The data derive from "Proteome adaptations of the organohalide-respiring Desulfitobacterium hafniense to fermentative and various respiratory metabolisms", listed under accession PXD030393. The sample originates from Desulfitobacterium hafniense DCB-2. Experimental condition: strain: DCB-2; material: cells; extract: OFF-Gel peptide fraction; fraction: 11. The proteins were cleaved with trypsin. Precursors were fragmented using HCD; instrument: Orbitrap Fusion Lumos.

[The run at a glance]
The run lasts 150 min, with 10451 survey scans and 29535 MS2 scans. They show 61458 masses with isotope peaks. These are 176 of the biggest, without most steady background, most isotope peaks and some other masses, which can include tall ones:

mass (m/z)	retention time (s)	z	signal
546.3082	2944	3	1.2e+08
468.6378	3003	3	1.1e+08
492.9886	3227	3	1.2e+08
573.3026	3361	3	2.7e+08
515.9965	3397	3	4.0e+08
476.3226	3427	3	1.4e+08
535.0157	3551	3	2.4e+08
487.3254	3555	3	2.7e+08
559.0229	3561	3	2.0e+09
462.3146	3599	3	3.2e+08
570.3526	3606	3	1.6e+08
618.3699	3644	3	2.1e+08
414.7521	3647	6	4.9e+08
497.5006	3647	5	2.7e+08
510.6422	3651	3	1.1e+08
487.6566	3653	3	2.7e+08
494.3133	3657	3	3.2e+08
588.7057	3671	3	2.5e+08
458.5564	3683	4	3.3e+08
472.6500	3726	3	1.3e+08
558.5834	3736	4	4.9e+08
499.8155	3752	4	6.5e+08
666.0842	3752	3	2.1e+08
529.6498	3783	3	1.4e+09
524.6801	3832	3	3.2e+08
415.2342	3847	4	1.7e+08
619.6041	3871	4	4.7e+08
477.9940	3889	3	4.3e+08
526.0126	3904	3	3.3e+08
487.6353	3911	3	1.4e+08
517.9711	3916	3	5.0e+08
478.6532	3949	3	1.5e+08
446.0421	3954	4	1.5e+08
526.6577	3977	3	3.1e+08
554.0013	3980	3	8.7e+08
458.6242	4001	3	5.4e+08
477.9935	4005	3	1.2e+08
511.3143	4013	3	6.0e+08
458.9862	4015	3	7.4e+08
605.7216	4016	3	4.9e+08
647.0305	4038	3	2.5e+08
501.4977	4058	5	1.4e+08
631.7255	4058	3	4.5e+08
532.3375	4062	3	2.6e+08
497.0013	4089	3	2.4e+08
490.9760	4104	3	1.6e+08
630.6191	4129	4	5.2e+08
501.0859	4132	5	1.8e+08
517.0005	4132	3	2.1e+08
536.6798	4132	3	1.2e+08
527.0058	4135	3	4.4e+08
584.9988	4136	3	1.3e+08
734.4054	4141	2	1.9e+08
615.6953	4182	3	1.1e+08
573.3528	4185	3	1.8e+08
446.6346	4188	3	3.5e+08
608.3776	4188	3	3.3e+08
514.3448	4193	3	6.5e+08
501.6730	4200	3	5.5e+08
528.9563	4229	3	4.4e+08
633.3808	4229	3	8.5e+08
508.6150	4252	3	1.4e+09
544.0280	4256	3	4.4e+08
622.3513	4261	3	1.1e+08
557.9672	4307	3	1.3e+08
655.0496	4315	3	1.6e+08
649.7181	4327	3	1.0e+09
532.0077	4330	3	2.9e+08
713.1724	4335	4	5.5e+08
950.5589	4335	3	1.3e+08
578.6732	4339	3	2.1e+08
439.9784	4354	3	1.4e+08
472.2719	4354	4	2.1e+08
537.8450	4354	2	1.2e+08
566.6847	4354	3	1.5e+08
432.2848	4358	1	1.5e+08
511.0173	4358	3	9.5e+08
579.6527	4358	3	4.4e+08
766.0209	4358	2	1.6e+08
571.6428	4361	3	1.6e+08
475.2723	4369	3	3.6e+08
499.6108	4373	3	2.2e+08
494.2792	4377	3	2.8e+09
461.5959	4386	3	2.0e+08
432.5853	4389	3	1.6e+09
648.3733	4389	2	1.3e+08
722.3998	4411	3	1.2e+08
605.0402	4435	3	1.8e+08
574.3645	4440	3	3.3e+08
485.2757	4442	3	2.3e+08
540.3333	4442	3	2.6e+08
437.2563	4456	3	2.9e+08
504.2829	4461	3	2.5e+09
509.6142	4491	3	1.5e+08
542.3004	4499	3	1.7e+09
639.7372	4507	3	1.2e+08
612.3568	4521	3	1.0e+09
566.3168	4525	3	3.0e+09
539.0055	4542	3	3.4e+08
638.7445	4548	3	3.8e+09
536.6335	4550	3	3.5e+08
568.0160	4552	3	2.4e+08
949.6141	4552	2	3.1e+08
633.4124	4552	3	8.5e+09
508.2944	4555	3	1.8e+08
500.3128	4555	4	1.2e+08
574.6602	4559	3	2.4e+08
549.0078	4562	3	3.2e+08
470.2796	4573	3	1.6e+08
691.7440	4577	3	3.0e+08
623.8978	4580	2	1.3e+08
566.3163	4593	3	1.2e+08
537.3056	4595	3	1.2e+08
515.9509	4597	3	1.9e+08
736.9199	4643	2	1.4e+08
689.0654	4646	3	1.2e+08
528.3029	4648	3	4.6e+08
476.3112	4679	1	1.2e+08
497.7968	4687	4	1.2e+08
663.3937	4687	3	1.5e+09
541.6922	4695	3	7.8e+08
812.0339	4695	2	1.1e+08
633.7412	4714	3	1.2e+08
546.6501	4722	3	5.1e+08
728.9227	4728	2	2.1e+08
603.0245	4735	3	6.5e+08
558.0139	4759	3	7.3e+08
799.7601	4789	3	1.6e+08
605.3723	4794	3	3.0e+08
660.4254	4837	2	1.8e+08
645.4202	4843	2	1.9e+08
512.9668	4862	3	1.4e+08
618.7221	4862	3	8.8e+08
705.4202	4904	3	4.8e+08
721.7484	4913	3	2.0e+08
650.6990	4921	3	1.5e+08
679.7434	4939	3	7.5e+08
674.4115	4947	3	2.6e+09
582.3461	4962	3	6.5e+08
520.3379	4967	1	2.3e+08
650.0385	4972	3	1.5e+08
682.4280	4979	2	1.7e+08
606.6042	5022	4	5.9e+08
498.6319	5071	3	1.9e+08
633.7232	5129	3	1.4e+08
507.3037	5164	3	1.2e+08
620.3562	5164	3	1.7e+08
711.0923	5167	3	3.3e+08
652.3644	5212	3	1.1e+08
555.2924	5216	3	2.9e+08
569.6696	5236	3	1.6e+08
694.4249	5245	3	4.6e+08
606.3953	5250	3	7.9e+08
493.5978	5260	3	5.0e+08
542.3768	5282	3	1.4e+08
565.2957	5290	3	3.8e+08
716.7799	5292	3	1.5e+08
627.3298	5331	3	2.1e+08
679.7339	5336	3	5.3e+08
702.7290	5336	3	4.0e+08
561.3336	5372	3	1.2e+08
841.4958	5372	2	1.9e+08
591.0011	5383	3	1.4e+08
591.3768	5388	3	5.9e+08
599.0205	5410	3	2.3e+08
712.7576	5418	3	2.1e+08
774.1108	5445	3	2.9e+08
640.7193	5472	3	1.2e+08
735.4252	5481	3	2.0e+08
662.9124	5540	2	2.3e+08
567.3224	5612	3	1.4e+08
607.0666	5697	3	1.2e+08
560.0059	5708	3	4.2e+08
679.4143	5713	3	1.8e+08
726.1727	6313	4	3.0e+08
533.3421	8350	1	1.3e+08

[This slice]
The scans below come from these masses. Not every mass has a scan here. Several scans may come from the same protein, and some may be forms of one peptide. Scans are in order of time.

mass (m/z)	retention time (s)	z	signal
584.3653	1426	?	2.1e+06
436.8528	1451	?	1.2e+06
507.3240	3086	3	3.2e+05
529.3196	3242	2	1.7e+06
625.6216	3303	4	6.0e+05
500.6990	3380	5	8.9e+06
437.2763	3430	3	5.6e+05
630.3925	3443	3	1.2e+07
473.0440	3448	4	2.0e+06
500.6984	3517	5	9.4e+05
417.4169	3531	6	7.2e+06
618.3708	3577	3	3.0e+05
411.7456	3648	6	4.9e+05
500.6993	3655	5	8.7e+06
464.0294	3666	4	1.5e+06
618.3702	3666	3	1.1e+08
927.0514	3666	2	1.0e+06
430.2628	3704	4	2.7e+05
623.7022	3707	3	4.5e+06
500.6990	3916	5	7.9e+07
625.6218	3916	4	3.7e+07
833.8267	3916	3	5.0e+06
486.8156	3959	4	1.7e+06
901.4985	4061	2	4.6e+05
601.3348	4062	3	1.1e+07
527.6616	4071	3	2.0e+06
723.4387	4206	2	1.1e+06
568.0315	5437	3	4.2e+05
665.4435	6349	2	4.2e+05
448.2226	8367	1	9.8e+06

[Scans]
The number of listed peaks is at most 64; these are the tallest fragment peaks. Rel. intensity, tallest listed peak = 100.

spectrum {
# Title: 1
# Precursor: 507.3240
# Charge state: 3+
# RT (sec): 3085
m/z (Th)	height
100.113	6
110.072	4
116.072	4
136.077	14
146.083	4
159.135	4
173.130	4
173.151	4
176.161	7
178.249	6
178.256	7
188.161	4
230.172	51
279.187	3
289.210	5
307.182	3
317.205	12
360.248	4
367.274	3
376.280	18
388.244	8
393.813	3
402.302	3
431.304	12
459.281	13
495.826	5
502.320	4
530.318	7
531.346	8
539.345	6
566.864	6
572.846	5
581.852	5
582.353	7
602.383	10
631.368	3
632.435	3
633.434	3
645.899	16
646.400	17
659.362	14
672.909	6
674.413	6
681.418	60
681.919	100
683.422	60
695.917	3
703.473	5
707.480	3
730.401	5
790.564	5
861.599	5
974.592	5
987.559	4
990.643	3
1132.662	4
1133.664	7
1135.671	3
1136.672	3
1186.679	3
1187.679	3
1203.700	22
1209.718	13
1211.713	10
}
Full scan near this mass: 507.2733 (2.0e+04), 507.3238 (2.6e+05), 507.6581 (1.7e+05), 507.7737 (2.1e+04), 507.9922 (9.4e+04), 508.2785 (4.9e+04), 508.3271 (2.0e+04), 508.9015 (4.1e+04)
Peak assignments:
230.172  whole tag
289.210  a1
317.205  b1
360.248  a2
367.274  y2 2+
376.280  y1
388.244  b2
431.304  y4 2+
459.281  b3
495.826  y5 2+
502.320  a4
530.318  b4
531.346  y6 2+
566.864  y7 2+
572.846  b8 2+
602.383  y8 2+
631.368  a5
659.362  b5
730.401  b6
790.564  y3
861.599  y4
990.643  y5
Leading candidate: [+229.1629]-SAAAEAGK[+229.1629]K[+229.1629]
Estimated probability: 99%
From: Basic membrane lipoprotein (Dhaf_2259, B8FSS9)

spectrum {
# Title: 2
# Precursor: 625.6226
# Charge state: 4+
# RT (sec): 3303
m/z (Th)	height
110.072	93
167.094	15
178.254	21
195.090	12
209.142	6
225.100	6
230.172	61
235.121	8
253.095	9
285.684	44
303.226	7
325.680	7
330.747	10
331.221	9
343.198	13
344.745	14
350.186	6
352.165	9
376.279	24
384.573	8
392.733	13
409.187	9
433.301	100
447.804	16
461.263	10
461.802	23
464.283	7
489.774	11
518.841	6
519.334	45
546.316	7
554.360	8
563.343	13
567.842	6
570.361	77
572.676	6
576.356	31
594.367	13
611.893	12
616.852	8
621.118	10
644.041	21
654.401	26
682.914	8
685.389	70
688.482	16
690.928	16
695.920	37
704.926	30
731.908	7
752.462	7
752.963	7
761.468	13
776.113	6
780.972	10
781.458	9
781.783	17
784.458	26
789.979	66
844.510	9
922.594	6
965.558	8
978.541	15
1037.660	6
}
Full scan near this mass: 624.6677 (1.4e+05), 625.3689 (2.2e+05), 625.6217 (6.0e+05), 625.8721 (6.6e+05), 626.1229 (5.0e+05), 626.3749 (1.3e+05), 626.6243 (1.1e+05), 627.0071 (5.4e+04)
Peak assignments: -
Leading candidate: no reliable match

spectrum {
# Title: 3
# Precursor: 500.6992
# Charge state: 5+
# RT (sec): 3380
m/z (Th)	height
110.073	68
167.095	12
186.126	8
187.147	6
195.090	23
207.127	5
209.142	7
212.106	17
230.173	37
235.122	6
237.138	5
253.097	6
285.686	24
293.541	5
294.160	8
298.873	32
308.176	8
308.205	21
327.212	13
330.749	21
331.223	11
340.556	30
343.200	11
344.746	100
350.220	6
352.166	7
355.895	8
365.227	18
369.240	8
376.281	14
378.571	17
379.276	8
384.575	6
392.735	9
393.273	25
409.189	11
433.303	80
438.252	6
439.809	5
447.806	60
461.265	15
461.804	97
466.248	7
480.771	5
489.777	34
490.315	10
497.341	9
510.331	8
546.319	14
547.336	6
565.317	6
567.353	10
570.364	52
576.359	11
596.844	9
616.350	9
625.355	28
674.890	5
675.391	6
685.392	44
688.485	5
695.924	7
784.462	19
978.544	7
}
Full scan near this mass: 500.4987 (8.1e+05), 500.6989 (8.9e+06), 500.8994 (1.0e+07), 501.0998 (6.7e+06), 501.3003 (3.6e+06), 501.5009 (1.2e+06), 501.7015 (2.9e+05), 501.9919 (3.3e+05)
Peak assignments: -
Leading candidate: no peptide assigned

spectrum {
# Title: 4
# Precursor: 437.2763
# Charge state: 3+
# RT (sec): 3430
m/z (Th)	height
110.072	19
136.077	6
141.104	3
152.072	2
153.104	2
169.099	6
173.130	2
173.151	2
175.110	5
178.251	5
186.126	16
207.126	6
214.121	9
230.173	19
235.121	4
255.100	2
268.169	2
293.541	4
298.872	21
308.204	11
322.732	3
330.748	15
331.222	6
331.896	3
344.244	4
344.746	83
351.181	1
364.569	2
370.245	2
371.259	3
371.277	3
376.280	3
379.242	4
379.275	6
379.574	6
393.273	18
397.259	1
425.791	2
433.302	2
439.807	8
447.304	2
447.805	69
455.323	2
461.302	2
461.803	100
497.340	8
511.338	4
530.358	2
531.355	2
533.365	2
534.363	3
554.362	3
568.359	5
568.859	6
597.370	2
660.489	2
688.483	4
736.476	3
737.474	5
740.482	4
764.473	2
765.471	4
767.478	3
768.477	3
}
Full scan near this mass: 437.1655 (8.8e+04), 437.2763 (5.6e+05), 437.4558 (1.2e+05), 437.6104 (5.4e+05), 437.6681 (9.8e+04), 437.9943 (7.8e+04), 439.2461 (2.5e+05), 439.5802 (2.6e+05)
Peak assignments:
110.072  imm H
175.110  y2
186.126  int(VN-CO)
207.126  int(PH-CO)
214.121  int(VN)
230.173  whole tag
235.121  int(PH)
331.222  b1
344.746  b2 2+
351.181  int(HVN)
393.273  b3 2+
455.323  int(K[+229.1629]P)
461.803  b4 2+
511.338  b5 2+
568.359  b6 2+
568.859  b6 2+ iso1
660.489  a2
688.483  b2
Leading candidate: [+229.1629]-TK[+229.1629]PHVNVG
Estimated probability: 95%
From: Elongation factor Tu (tuf, B8G1W4)

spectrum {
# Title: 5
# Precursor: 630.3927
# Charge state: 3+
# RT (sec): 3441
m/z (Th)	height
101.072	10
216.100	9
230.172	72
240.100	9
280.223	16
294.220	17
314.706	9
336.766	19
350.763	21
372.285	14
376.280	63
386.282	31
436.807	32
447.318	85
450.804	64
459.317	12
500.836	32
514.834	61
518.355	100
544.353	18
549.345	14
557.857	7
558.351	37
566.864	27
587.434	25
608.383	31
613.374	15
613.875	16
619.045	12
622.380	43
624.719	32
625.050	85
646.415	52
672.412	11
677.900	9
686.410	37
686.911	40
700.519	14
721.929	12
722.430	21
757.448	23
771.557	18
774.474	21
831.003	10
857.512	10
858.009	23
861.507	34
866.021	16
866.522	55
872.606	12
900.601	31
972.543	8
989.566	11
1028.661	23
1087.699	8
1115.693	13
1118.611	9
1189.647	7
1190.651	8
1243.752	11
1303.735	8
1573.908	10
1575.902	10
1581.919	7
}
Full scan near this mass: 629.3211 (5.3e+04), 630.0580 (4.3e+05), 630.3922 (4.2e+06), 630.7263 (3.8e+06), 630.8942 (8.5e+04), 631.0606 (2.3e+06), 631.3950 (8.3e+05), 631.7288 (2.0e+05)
Peak assignments:
101.072  imm Q
216.100  int(QS)
230.172  whole tag
294.220  b1 2+
350.763  b2 2+
376.280  y1
386.282  b3 2+
447.318  y2
450.804  b4 2+
514.834  b5 2+
518.355  y3
549.345  b6-H2O 2+
558.351  b6 2+
587.434  b1
613.374  b7-H2O 2+
613.875  b7-H2O 2+ iso1
622.380  b7 2+
624.719  precursor-NH3 3+
646.415  y4
677.900  b8-NH3 2+
686.410  b8 2+
686.911  b8 2+ iso1
700.519  b2
721.929  b9 2+
722.430  b9 2+ iso1
757.448  b10 2+
771.557  b3
774.474  y5
861.507  y6
872.606  a4
900.601  b4
972.543  y7-NH3
989.566  y7
1028.661  b5
1087.699  a6
1115.693  b6
1118.611  y8
1189.647  y9
1190.651  y9 iso1
1243.752  b7
Leading candidate: [+229.1629]-K[+229.1629]LAEQSQQAAK[+229.1629]
Estimated probability: 99%
From: Methyl-accepting chemotaxis sensory transducer (Dhaf_3774, B8FRN0)

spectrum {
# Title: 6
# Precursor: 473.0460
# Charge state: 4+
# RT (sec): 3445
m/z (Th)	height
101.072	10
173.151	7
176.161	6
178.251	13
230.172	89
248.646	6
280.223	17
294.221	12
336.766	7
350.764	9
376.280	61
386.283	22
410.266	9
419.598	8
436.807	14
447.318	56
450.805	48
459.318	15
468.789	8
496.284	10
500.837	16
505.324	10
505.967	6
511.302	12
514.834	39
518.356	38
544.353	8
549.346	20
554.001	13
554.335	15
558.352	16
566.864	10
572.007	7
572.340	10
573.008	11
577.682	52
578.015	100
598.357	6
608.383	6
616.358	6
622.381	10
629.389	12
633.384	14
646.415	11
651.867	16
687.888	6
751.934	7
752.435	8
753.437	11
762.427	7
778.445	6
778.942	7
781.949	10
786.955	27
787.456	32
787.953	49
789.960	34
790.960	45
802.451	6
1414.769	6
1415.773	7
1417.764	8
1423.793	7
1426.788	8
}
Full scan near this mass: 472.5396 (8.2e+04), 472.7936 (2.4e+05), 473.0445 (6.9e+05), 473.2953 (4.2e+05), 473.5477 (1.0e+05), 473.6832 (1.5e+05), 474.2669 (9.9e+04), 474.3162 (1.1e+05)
Same neutral mass as scan 5, in a different charge state and at about the same time. Recurring here: scan 5's b4 2+, b5 2+, b6 2+, b7 2+, y1, y2, y3 and y4.
Peak assignments:
101.072  imm Q
230.172  whole tag
294.221  b1 2+
350.764  b2 2+
376.280  y1
386.283  b3 2+
447.318  y2
450.805  b4 2+
468.789  precursor-NH3 4+
514.834  b5 2+
518.356  y3
549.346  b6-H2O 2+
558.352  b6 2+
622.381  b7 2+
629.389  y4-NH3
646.415  y4
651.867  y10 2+
Leading candidate: [+229.1629]-K[+229.1629]LAEQSQQAAK[+229.1629]
Estimated probability: 99%
From: Methyl-accepting chemotaxis sensory transducer (Dhaf_3774, B8FRN0)

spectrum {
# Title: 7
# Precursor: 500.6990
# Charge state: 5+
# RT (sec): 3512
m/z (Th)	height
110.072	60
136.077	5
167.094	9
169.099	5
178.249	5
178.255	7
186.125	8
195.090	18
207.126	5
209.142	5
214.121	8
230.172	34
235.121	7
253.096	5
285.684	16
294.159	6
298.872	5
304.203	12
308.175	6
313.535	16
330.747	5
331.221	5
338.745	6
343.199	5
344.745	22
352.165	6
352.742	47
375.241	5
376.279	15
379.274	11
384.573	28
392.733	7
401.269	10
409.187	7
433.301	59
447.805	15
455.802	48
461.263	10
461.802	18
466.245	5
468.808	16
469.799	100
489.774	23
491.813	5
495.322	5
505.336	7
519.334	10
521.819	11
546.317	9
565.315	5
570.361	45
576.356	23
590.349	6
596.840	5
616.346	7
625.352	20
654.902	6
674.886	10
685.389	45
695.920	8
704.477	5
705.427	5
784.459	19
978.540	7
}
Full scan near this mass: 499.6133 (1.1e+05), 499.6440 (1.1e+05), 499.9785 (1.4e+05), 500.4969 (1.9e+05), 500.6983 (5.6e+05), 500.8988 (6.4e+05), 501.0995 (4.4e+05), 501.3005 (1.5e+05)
Peak assignments:
110.072  imm H
167.094  int(GH-CO)
186.125  int(VN-CO)
195.090  int(GH)
214.121  int(VN)
230.172  whole tag
253.096  int(DH)
285.684  y3 2+
294.159  int(GHV)
308.175  int(IGH)
313.535  b4 3+
331.221  b1
343.199  y4 2+
344.745  b2 2+
352.165  int(HVD)
376.279  y1
384.573  b6 3+
392.733  y5 2+
401.269  b3 2+
409.187  int(GHVD)
433.301  y2
461.263  y6 2+
469.799  b4 2+
489.774  y7 2+
519.334  b5 2+
546.317  y8 2+
570.361  y3
576.356  b6 2+
596.840  y9 2+
616.346  y10-H2O 2+
625.352  y10 2+
674.886  y11 2+
685.389  y4
695.920  b9-H2O 2+
784.459  y5
978.540  y7
Leading candidate: [+229.1629]-TK[+229.1629]P[+15.9949]HVNVGTIGHVDHGK[+229.1629]
Estimated probability: 65%
Lower-ranked matches: [+229.1629]-TK[+229.1629]PH[+15.9949]VNVGTIGHVDHGK[+229.1629] (prob. 10%)
From: Elongation factor Tu (tuf, B8G1W4), if the peptide is right

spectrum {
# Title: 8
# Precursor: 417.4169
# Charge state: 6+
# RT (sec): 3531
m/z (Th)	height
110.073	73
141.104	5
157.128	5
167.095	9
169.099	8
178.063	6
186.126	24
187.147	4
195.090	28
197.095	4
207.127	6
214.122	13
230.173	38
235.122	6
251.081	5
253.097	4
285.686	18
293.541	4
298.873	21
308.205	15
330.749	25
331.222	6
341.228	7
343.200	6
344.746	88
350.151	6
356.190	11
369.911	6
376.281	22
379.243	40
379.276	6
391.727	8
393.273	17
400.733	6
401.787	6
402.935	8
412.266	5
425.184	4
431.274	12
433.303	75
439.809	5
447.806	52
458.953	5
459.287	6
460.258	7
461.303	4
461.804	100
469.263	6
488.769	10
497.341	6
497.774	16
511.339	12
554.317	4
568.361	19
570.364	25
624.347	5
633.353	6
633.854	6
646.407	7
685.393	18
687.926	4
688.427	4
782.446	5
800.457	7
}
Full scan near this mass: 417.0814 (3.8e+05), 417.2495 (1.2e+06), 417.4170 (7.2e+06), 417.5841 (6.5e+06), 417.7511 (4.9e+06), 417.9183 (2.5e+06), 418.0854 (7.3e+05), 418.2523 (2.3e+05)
Peak assignments: -
Leading candidate: no reliable match

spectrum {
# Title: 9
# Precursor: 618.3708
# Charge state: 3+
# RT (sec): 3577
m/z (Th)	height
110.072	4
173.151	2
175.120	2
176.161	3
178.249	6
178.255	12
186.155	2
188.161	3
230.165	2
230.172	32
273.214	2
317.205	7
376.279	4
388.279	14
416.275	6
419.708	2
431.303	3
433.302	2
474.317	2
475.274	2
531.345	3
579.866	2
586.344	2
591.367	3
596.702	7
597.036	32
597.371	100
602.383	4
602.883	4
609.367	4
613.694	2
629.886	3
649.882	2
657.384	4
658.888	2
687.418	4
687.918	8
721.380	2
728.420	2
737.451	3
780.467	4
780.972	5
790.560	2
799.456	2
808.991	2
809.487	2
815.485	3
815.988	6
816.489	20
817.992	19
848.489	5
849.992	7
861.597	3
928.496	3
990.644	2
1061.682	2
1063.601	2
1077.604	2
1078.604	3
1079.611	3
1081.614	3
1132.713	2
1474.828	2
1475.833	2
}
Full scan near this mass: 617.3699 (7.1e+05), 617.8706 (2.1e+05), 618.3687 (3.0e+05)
Relative to scan 1, the neutral mass is about 333.14 Da heavier. Shared peaks include scan 1's b1, y1, y3, y4, y4 2+, y5, y6 2+ and y8 2+. Shifted by that mass: that scan's b2 to 721.380 (b5 here).
Peak assignments:
230.172  whole tag
317.205  b1
376.279  y1
388.279  a2
416.275  b2
431.303  y4 2+
531.345  y6 2+
586.344  b4-CH4SO
597.036  precursor-CH4SO 3+
602.383  y8 2+
602.883  y8 2+ iso1
657.384  b5-CH4SO
721.380  b5
728.420  b6-CH4SO
790.560  y3
799.456  b7-CH4SO
861.597  y4
928.496  b8-CH4SO
990.644  y5
1061.682  y6
1132.713  y7
Leading candidate: [+229.1629]-SVM[+15.9949]SAAAEAGK[+229.1629]K[+229.1629]
Estimated probability: 90%
From: Basic membrane lipoprotein (Dhaf_2259, B8FSS9)

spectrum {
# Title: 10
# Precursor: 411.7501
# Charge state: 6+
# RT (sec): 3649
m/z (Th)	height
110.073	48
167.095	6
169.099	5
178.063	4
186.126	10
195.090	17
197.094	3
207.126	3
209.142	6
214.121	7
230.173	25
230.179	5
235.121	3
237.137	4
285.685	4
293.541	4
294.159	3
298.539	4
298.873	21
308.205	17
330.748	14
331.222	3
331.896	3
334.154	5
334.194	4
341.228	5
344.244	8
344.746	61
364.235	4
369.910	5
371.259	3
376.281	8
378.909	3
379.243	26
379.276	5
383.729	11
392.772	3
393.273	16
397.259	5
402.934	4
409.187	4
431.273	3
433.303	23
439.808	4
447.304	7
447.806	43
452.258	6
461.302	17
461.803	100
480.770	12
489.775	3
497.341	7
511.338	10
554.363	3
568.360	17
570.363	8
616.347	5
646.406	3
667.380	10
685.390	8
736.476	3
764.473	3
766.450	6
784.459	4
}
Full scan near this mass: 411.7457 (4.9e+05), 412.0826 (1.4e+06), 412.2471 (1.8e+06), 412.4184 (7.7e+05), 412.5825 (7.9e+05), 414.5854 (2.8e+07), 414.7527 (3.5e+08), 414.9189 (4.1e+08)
Peak assignments: -
Leading candidate: no reliable match

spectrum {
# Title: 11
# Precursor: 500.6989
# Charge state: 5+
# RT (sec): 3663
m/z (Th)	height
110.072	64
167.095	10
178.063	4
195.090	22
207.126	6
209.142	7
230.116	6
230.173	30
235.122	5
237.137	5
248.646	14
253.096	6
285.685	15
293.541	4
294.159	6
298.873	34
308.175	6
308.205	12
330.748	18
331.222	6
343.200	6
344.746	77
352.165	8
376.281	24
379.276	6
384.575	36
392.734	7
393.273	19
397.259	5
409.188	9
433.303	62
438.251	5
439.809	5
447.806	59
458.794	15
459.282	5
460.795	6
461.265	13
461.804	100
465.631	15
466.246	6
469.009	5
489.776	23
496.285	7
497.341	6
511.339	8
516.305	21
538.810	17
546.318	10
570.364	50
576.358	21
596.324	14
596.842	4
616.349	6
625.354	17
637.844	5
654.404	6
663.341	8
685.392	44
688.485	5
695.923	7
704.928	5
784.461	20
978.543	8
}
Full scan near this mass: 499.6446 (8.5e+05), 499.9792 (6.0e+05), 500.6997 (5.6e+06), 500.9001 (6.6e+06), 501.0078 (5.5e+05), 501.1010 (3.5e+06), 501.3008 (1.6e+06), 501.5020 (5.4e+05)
Peak assignments: -
Leading candidate: no reliable match

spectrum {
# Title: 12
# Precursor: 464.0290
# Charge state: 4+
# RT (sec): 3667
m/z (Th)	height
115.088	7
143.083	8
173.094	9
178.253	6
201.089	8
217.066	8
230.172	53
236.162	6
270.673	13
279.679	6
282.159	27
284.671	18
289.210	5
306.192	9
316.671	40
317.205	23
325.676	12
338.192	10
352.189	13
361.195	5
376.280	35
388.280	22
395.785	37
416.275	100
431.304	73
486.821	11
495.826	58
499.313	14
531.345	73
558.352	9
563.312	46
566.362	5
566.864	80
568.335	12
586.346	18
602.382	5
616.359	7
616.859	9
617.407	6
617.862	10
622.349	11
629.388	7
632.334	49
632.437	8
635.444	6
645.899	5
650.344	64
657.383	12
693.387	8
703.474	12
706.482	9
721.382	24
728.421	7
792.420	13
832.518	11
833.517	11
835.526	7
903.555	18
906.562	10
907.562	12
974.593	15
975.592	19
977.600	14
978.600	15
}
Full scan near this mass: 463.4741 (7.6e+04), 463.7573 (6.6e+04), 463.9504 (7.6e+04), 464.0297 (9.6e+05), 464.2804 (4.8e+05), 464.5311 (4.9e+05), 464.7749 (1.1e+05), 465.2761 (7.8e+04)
The same neutral mass as scan 9, at another charge. Recurring here: scan 9's b1, b2, b5, y1, y4 2+, y6 2+ and y8 2+.
Peak assignments:
115.088  int(AA-CO)
143.083  int(AA)
173.094  int(AE-CO)
201.089  int(AE)
230.172  whole tag
289.210  a1
317.205  b1
376.280  y1
388.280  a2
395.785  y3 2+
416.275  b2
431.304  y4 2+
486.821  y5-H2O 2+
495.826  y5 2+
499.313  b3-CH4SO
531.345  y6 2+
558.352  y7-NH3 2+
563.312  b3
566.864  y7 2+
586.346  b4-CH4SO
602.382  y8 2+
622.349  a4
632.334  b4-H2O
645.899  y9 2+
650.344  b4
657.383  b5-CH4SO
693.387  a5
721.382  b5
728.421  b6-CH4SO
792.420  b6
Leading candidate: [+229.1629]-SVM[+15.9949]SAAAEAGK[+229.1629]K[+229.1629]
Estimated probability: 99%
From: Basic membrane lipoprotein (Dhaf_2259, B8FSS9)

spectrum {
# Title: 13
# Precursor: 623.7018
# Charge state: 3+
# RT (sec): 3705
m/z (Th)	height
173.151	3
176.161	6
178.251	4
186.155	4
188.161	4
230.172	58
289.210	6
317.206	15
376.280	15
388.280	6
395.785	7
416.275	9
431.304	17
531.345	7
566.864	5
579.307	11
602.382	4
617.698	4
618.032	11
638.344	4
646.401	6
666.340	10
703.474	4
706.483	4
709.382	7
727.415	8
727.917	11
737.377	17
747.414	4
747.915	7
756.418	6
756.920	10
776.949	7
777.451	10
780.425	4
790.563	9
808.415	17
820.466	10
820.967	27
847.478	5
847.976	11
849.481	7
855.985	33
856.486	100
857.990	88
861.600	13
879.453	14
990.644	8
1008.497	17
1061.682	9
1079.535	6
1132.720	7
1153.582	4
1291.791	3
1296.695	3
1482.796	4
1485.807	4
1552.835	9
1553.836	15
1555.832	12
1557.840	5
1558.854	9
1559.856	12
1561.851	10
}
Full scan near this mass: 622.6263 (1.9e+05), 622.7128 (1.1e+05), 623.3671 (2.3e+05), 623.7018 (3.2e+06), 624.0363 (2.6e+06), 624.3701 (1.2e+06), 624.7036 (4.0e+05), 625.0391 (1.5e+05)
Against scan 9, this peptide measures about 15.99 Da heavier. The peaks in common include scan 9's y3, y4, y4 2+, y5, y6, y6 2+, y7 and y8 2+. Moved by the same mass: scan 9's b5 to 737.377.
Peak assignments:
230.172  whole tag
289.210  a1
317.206  b1
376.280  y1
388.280  a2
395.785  y3 2+
416.275  b2
431.304  y4 2+
531.345  y6 2+
566.864  y7 2+
579.307  b3
602.382  y8 2+
617.698  precursor-H2O 3+
618.032  precursor-NH3 3+
638.344  a4
666.340  b4
709.382  a5
727.415  y10 2+
727.917  y10 2+ iso1
737.377  b5
747.414  b11 2+
747.915  b11 2+ iso1
776.949  y11 2+
777.451  y11 2+ iso1
780.425  a6
790.563  y3
808.415  b6
861.600  y4
879.453  b7
990.644  y5
1008.497  b8
1061.682  y6
1079.535  b9
1132.720  y7
Leading candidate: [+229.1629]-SVM[+31.9898]SAAAEAGK[+229.1629]K[+229.1629]
Estimated probability: 90%
From: Basic membrane lipoprotein (Dhaf_2259, B8FSS9)

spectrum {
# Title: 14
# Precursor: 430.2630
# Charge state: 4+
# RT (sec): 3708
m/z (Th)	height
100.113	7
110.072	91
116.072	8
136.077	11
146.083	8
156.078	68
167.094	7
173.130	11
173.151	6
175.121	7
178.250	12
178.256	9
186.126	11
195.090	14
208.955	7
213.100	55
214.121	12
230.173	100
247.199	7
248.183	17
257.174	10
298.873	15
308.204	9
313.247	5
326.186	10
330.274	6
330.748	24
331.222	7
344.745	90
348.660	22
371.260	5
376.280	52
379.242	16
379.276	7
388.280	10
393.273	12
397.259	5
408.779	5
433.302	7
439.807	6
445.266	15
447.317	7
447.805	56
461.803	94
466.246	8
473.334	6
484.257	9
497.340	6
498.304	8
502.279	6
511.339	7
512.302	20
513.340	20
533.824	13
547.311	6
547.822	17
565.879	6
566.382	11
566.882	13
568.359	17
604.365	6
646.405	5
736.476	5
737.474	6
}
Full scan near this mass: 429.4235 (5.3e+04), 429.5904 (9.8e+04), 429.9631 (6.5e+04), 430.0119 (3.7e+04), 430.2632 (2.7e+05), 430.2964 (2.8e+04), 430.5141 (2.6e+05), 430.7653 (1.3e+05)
Against scan 4, this peptide measures about 408.22 Da heavier. The peaks in common include that scan's b1, b2 2+, b3 2+, b4 2+, b5 2+ and b6 2+.
Peak assignments:
110.072  imm H
156.078  y1
195.090  y2-H2O
213.100  y2
214.121  y4 2+
230.173  whole tag
308.204  b4 3+
326.186  y3
331.222  b1
344.745  b2 2+
379.242  b6 3+
393.273  b3 2+
461.803  b4 2+
466.246  y5-H2O
484.257  y5
511.339  b5 2+
568.359  b6 2+
646.405  b8 2+
Leading candidate: [+229.1629]-TK[+229.1629]PHVNVGTIGH
Estimated probability: 99%
From: Elongation factor Tu (tuf, B8G1W4)

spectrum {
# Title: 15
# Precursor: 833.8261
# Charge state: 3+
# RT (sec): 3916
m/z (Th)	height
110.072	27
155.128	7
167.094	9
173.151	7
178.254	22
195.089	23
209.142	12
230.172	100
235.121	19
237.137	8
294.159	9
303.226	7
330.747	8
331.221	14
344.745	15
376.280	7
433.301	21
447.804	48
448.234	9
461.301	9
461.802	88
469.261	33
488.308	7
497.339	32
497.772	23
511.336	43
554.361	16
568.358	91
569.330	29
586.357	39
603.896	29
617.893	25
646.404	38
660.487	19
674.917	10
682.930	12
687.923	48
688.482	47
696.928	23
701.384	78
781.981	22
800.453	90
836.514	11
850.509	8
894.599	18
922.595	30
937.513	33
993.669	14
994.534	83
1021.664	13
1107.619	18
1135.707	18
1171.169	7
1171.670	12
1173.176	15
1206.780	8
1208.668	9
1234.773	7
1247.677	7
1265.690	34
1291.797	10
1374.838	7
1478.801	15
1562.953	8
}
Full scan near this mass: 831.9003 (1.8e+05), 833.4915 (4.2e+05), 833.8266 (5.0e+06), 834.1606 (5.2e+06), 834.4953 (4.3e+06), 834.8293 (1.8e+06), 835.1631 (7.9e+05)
Compared with scan 14, the neutral mass is about 781.43 Da heavier. Recurring here: that scan's b1, b2 2+, b4 2+, b5 2+, b6 2+ and b8 2+. Shifted by that mass: that scan's y1 to 937.513 (y6 here), y2 to 994.534 (y7 here), y3 to 1107.619 (y8 here), y5 to 1265.690 (y10 here).
Peak assignments:
110.072  imm H
167.094  int(GH-CO)
195.089  int(GH)
209.142  int(HV-CO)
230.172  whole tag
235.121  int(PH)
237.137  int(HV)
294.159  int(GHV)
303.226  a1
331.221  b1
344.745  b2 2+
376.280  y1
433.301  y2
448.234  int(PHVN)
461.802  b4 2+
469.261  y6 2+
497.772  y7 2+
511.336  b5 2+
568.358  b6 2+
569.330  y3-NH3
586.357  y3
617.893  b7 2+
646.404  b8 2+
660.487  a2
687.923  b9-H2O 2+
688.482  b2
696.928  b9 2+
701.384  y4
781.981  b11 2+
800.453  y5
850.509  b12 2+
894.599  a4
922.595  b4
937.513  y6
993.669  a5
994.534  y7
1021.664  b5
1107.619  y8
1135.707  b6
1206.780  a7
1208.668  y9
1234.773  b7
1247.677  y10-H2O
1265.690  y10
1291.797  b8
1374.838  b9-H2O
1478.801  y12
1562.953  b11
Leading candidate: [+229.1629]-TK[+229.1629]PHVNVGTIGHVDH[+15.9949]GK[+229.1629]
Estimated probability: 90%
From: Elongation factor Tu (tuf, B8G1W4)

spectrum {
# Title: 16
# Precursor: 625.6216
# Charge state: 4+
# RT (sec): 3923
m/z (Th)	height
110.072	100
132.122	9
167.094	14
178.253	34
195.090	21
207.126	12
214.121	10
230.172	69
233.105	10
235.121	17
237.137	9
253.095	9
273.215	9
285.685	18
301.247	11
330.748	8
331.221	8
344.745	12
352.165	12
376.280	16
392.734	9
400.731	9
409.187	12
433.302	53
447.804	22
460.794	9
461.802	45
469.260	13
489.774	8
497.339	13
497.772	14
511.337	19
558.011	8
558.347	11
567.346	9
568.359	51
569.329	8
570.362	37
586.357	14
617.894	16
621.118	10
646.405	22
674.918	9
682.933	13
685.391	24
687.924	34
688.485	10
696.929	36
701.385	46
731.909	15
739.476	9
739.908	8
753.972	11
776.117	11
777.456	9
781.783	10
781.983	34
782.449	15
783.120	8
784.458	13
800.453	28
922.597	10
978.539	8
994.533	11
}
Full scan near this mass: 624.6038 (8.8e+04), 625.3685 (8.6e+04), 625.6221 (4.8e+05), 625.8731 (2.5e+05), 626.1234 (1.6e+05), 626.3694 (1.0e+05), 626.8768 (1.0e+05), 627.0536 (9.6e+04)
Same neutral mass as scan 15, in a different charge state and at about the same time. A modification may sit on another residue here, which would move the fragments between the two sites. The peaks in common include scan 15's b8 2+, b9 2+, b11 2+, y1, y2, y6 2+, y7 and y7 2+.
Peak assignments:
110.072  imm H
167.094  int(HG-CO)
195.090  int(HG)
207.126  int(PH-CO)
214.121  int(VN)
230.172  whole tag
235.121  int(PH)
237.137  int(HV)
253.095  int(DH)
285.685  y3 2+
331.221  b1
344.745  b2 2+
352.165  int(VDH)
376.280  y1
392.734  y5 2+
409.187  int(VDHG)
433.302  y2
461.802  b4 2+
469.260  y6 2+
497.772  y7 2+
511.337  b5 2+
568.359  b6 2+
570.362  y3
617.894  b7 2+
621.118  precursor-H2O 4+
646.405  b8 2+
685.391  y4
687.924  b9-H2O 2+
688.485  b2
696.929  b9 2+
739.908  y12 2+
781.983  b11 2+
784.458  y5
922.597  b4
994.533  y7
Leading candidate: [+229.1629]-TK[+229.1629]PHVNVGTIGH[+15.9949]VDHGK[+229.1629]
Estimated probability: 60%
Lower-ranked matches: [+229.1629]-TK[+229.1629]PHVNVGTIGHVDH[+15.9949]GK[+229.1629] (prob. 10%)
From: Elongation factor Tu (tuf, B8G1W4), if the peptide is right

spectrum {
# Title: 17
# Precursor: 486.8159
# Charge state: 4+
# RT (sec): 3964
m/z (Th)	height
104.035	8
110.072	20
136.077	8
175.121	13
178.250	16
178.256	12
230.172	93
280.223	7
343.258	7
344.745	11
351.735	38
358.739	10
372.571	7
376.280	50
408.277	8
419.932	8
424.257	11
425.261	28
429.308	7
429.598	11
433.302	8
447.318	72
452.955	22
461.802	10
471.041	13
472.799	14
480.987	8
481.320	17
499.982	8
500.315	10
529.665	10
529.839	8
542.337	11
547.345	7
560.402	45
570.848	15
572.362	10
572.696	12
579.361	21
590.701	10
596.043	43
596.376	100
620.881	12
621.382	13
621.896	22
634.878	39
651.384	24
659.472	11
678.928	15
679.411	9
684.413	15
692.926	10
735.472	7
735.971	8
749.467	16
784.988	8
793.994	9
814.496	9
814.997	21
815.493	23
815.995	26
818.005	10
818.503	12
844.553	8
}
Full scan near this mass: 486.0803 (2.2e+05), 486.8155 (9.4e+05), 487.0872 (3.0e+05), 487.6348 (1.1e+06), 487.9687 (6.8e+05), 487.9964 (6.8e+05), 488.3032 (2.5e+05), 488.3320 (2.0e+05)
Peak assignments:
230.172  whole tag
351.735  b2 2+
376.280  y1
408.277  b3 2+
429.308  y2-H2O
447.318  y2
472.799  b4 2+
499.982  b9 3+
500.315  b9 3+ iso1
542.337  b5-NH3 2+
560.402  y3
570.848  b6-NH3 2+
579.361  b6 2+
621.896  y9 2+
634.878  b7-NH3 2+
659.472  y4
679.411  y10 2+
684.413  b8-NH3 2+
692.926  b8 2+
749.467  b9 2+
784.988  b10 2+
844.553  y6
Leading candidate: [+229.1629]-K[+229.1629]DIERGQVLAK[+229.1629]
Estimated probability: 99%
From: Elongation factor Tu (tuf, B8G1W4)

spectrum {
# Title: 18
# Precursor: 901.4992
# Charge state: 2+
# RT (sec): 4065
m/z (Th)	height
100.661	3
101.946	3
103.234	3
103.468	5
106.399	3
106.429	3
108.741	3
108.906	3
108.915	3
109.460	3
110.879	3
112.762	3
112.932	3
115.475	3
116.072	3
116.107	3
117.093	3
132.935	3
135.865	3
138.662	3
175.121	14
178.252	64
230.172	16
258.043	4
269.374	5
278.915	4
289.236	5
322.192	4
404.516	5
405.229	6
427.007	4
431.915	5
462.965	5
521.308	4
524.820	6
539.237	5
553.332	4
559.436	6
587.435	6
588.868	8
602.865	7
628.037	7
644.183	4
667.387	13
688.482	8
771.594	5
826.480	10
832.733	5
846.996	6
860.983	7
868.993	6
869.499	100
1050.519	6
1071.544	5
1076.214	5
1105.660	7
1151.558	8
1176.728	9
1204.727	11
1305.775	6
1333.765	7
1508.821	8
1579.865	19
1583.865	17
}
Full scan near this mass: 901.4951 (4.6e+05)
Peak assignments:
175.121  y1
230.172  whole tag
322.192  y2
405.229  y3-CH4SO
524.820  b5 2+
553.332  b6 2+
559.436  a1
587.435  b1
602.865  b7 2+
667.387  b8 2+
688.482  b2
869.499  precursor-CH4SO 2+
1050.519  y9-CH4SO
1105.660  b6
1151.558  y10-CH4SO
1176.728  a7
1204.727  b7
1305.775  a8
1333.765  b8
Leading candidate: [+229.1629]-K[+229.1629]TVC[+57.0215]TGVEM[+15.9949]FR
Estimated probability: 99%
From: Elongation factor Tu (tuf, B8G1W4)

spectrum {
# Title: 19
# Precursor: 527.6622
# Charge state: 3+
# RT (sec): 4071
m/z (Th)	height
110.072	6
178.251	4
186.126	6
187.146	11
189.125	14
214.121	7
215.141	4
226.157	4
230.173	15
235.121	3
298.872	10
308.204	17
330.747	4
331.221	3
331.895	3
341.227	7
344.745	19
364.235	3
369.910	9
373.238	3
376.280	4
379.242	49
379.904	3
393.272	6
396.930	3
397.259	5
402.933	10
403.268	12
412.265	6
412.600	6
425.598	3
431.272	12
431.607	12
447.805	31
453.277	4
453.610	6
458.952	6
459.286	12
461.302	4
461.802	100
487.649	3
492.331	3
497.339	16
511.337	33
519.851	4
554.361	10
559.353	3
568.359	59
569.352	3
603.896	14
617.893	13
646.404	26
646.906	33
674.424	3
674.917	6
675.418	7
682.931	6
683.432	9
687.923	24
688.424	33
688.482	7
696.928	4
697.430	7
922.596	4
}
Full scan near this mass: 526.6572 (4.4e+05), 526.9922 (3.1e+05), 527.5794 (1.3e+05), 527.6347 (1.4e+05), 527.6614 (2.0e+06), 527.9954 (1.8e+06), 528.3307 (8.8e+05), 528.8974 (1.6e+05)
Relative to scan 14, the neutral mass is about 137.06 Da lighter. Shared peaks include that scan's b1, b2 2+, b3 2+, b4 2+, b5 2+, b6 2+ and b8 2+. Shifted by that mass: that scan's y3 to 189.125 (y2 here).
Peak assignments:
110.072  imm H
186.126  int(VN-CO)
187.146  int(TI-CO)
189.125  y2
214.121  int(VN)
215.141  int(TI)
230.173  whole tag
235.121  int(PH)
331.221  b1
344.745  b2 2+
393.272  b3 2+
461.802  b4 2+
511.337  b5 2+
559.353  b6-H2O 2+
568.359  b6 2+
617.893  b7 2+
646.404  b8 2+
646.906  b8 2+ iso1
687.923  b9-H2O 2+
688.424  b9-H2O 2+ iso1
688.482  b2
696.928  b9 2+
697.430  b9 2+ iso1
922.596  b4
Leading candidate: [+229.1629]-TK[+229.1629]PHVNVGTIG
Estimated probability: 99%
From: Elongation factor Tu (tuf, B8G1W4)

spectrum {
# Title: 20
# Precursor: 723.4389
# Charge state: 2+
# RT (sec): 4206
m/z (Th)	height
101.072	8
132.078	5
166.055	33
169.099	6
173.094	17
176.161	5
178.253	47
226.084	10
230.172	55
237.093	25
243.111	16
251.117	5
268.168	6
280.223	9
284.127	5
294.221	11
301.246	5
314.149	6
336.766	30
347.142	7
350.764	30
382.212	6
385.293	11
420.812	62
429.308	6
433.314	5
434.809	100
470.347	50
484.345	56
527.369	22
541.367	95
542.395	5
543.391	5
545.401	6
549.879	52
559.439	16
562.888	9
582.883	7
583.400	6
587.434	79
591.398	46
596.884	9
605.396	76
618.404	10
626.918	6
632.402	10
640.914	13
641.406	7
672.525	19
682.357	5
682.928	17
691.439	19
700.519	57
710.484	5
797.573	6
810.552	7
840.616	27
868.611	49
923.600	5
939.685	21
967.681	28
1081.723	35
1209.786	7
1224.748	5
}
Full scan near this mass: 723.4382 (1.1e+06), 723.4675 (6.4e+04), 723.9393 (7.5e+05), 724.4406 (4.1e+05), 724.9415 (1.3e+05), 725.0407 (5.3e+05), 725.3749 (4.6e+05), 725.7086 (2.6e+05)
Peak assignments:
101.072  imm Q
166.055  y1
169.099  int(PA)
173.094  y2-CH4SO
230.172  whole tag
237.093  y2
243.111  int(NQ)
268.168  int(PAV)
314.149  int(NQA)
347.142  y3-H2O
382.212  int(PAVN)
434.809  b4 2+
484.345  b5 2+
541.367  b6 2+
559.439  a1
587.434  b1
596.884  b7-NH3 2+
605.396  b7 2+
632.402  b8-NH3 2+
640.914  b8 2+
672.525  a2
682.357  y7-CH4SO
691.439  precursor-CH4SO 2+
700.519  b2
797.573  b3
840.616  a4
868.611  b4
939.685  a5
967.681  b5
1081.723  b6
1209.786  b7
Leading candidate: [+229.1629]-K[+229.1629]LPAVNQAM[+15.9949]
Estimated probability: 99%
From: L-serine deaminase (Dhaf_3836, B8FS64)

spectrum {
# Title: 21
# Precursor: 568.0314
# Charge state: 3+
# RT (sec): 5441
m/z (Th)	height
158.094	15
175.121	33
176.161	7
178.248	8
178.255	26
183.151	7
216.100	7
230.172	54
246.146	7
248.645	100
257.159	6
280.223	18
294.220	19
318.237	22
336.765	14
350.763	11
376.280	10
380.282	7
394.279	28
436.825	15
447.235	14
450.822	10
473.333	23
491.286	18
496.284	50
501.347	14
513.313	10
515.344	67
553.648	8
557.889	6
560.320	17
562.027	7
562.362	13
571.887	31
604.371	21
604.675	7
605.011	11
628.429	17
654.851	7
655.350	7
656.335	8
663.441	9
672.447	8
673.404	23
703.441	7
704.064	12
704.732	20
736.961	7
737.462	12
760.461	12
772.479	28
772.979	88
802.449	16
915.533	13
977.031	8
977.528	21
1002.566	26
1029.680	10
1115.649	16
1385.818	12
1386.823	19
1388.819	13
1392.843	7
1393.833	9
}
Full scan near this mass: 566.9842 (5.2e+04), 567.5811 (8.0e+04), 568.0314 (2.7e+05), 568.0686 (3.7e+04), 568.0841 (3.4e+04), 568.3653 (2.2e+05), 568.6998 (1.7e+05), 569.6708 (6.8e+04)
Peak assignments:
158.094  y1-NH3
175.121  y1
230.172  whole tag
294.220  b1 2+
350.763  b2 2+
394.279  b3 2+
447.235  y4
450.822  b4 2+
515.344  b5 2+
560.320  y5
562.027  precursor-H2O 3+
562.362  precursor-H2O 3+ iso1
571.887  b6 2+
628.429  b7 2+
673.404  y6
802.449  y7
915.533  y8
1002.566  y9
1029.680  b5
1115.649  y10
Leading candidate: [+229.1629]-K[+229.1629]ISLEILSQGR
Estimated probability: 80%
Lower-ranked matches: [+229.1629]-K[+229.1629]ISLELLSQGR (prob. 15%)
From: Electron transfer flavoprotein alpha/beta-subunit (Dhaf_2861, B8FXG5)

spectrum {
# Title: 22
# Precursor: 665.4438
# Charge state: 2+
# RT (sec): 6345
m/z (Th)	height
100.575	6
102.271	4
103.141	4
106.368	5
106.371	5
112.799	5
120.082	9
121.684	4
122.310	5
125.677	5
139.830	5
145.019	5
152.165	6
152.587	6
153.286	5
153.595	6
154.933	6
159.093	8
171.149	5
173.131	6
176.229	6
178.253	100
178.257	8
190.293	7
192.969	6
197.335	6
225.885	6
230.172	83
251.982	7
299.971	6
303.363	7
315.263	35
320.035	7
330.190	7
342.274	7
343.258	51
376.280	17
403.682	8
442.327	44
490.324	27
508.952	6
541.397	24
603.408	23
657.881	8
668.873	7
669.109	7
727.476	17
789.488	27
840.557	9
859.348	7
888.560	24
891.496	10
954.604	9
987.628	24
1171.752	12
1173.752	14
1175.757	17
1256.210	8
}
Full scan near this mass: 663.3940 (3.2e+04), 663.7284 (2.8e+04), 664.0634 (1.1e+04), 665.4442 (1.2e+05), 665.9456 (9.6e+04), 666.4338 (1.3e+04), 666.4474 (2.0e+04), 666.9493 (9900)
Peak assignments:
159.093  imm W
230.172  whole tag
315.263  a1
343.258  b1
376.280  y1
442.327  b2
490.324  y2
541.397  b3
603.408  y3
727.476  b4
789.488  y4
840.557  b5
888.560  y5
954.604  b6
987.628  y6
Leading candidate: [+229.1629]-IVVWLNK[+229.1629]
Estimated probability: 99%
From: Elongation factor Tu (tuf, B8G1W4)

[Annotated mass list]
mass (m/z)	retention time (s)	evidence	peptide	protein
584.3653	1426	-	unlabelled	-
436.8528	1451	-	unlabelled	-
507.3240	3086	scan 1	[+229.1629]-SAAAEAGK[+229.1629]K[+229.1629]	Basic membrane lipoprotein (B8FSS9)
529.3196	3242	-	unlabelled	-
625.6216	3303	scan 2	unlabelled	-
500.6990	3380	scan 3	unlabelled	-
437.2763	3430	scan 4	[+229.1629]-TK[+229.1629]PHVNVG	tuf
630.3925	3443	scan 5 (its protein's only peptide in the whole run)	[+229.1629]-K[+229.1629]LAEQSQQAAK[+229.1629]	Methyl-accepting chemotaxis sensory transducer (B8FRN0) (rests on one peptide)
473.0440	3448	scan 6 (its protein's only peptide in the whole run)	[+229.1629]-K[+229.1629]LAEQSQQAAK[+229.1629]	Methyl-accepting chemotaxis sensory transducer (B8FRN0) (rests on one peptide)
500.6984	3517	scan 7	[+229.1629]-TK[+229.1629]P[+15.9949]HVNVGTIGHVDHGK[+229.1629] (uncertain)	tuf, if the peptide is right
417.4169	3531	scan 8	unlabelled	-
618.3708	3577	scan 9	[+229.1629]-SVM[+15.9949]SAAAEAGK[+229.1629]K[+229.1629]	Basic membrane lipoprotein (B8FSS9)
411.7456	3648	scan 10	unlabelled	-
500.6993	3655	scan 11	unlabelled	-
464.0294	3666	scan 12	[+229.1629]-SVM[+15.9949]SAAAEAGK[+229.1629]K[+229.1629]	Basic membrane lipoprotein (B8FSS9)
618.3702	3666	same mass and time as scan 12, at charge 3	[+229.1629]-SVM[+15.9949]SAAAEAGK[+229.1629]K[+229.1629]	Basic membrane lipoprotein (B8FSS9)
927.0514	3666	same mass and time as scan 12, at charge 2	[+229.1629]-SVM[+15.9949]SAAAEAGK[+229.1629]K[+229.1629]	Basic membrane lipoprotein (B8FSS9)
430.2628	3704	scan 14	[+229.1629]-TK[+229.1629]PHVNVGTIGH	tuf
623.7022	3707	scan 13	[+229.1629]-SVM[+31.9898]SAAAEAGK[+229.1629]K[+229.1629]	Basic membrane lipoprotein (B8FSS9)
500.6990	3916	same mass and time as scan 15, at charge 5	[+229.1629]-TK[+229.1629]PHVNVGTIGHVDH[+15.9949]GK[+229.1629]	tuf
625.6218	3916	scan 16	[+229.1629]-TK[+229.1629]PHVNVGTIGH[+15.9949]VDHGK[+229.1629] (uncertain)	tuf, if the peptide is right
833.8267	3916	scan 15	[+229.1629]-TK[+229.1629]PHVNVGTIGHVDH[+15.9949]GK[+229.1629]	tuf
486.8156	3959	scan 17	[+229.1629]-K[+229.1629]DIERGQVLAK[+229.1629]	tuf
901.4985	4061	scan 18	[+229.1629]-K[+229.1629]TVC[+57.0215]TGVEM[+15.9949]FR	tuf
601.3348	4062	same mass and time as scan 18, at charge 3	[+229.1629]-K[+229.1629]TVC[+57.0215]TGVEM[+15.9949]FR	tuf
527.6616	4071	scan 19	[+229.1629]-TK[+229.1629]PHVNVGTIG	tuf
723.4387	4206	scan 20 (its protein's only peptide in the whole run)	[+229.1629]-K[+229.1629]LPAVNQAM[+15.9949]	L-serine deaminase (B8FS64) (rests on one peptide)
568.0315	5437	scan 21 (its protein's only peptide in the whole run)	[+229.1629]-K[+229.1629]ISLEILSQGR (I or L uncertain)	Electron transfer flavoprotein alpha/beta-subunit (B8FXG5) (rests on one peptide)
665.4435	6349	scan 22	[+229.1629]-IVVWLNK[+229.1629]	tuf
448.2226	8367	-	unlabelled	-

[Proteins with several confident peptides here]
- Scans 1, 9, 12 and 13: 2 peptides of Basic membrane lipoprotein (Dhaf_2259, B8FSS9). These scans cover residues 254-265 of its 394 residues.
- Scans 4, 14, 15, 17, 18, 19 and 22: 7 peptides of Elongation factor Tu (tuf, B8G1W4). These scans cover residues 9-25, 131-137, 259-269 and 291-301 of its 400 residues. Scans 7 and 16 may belong here too.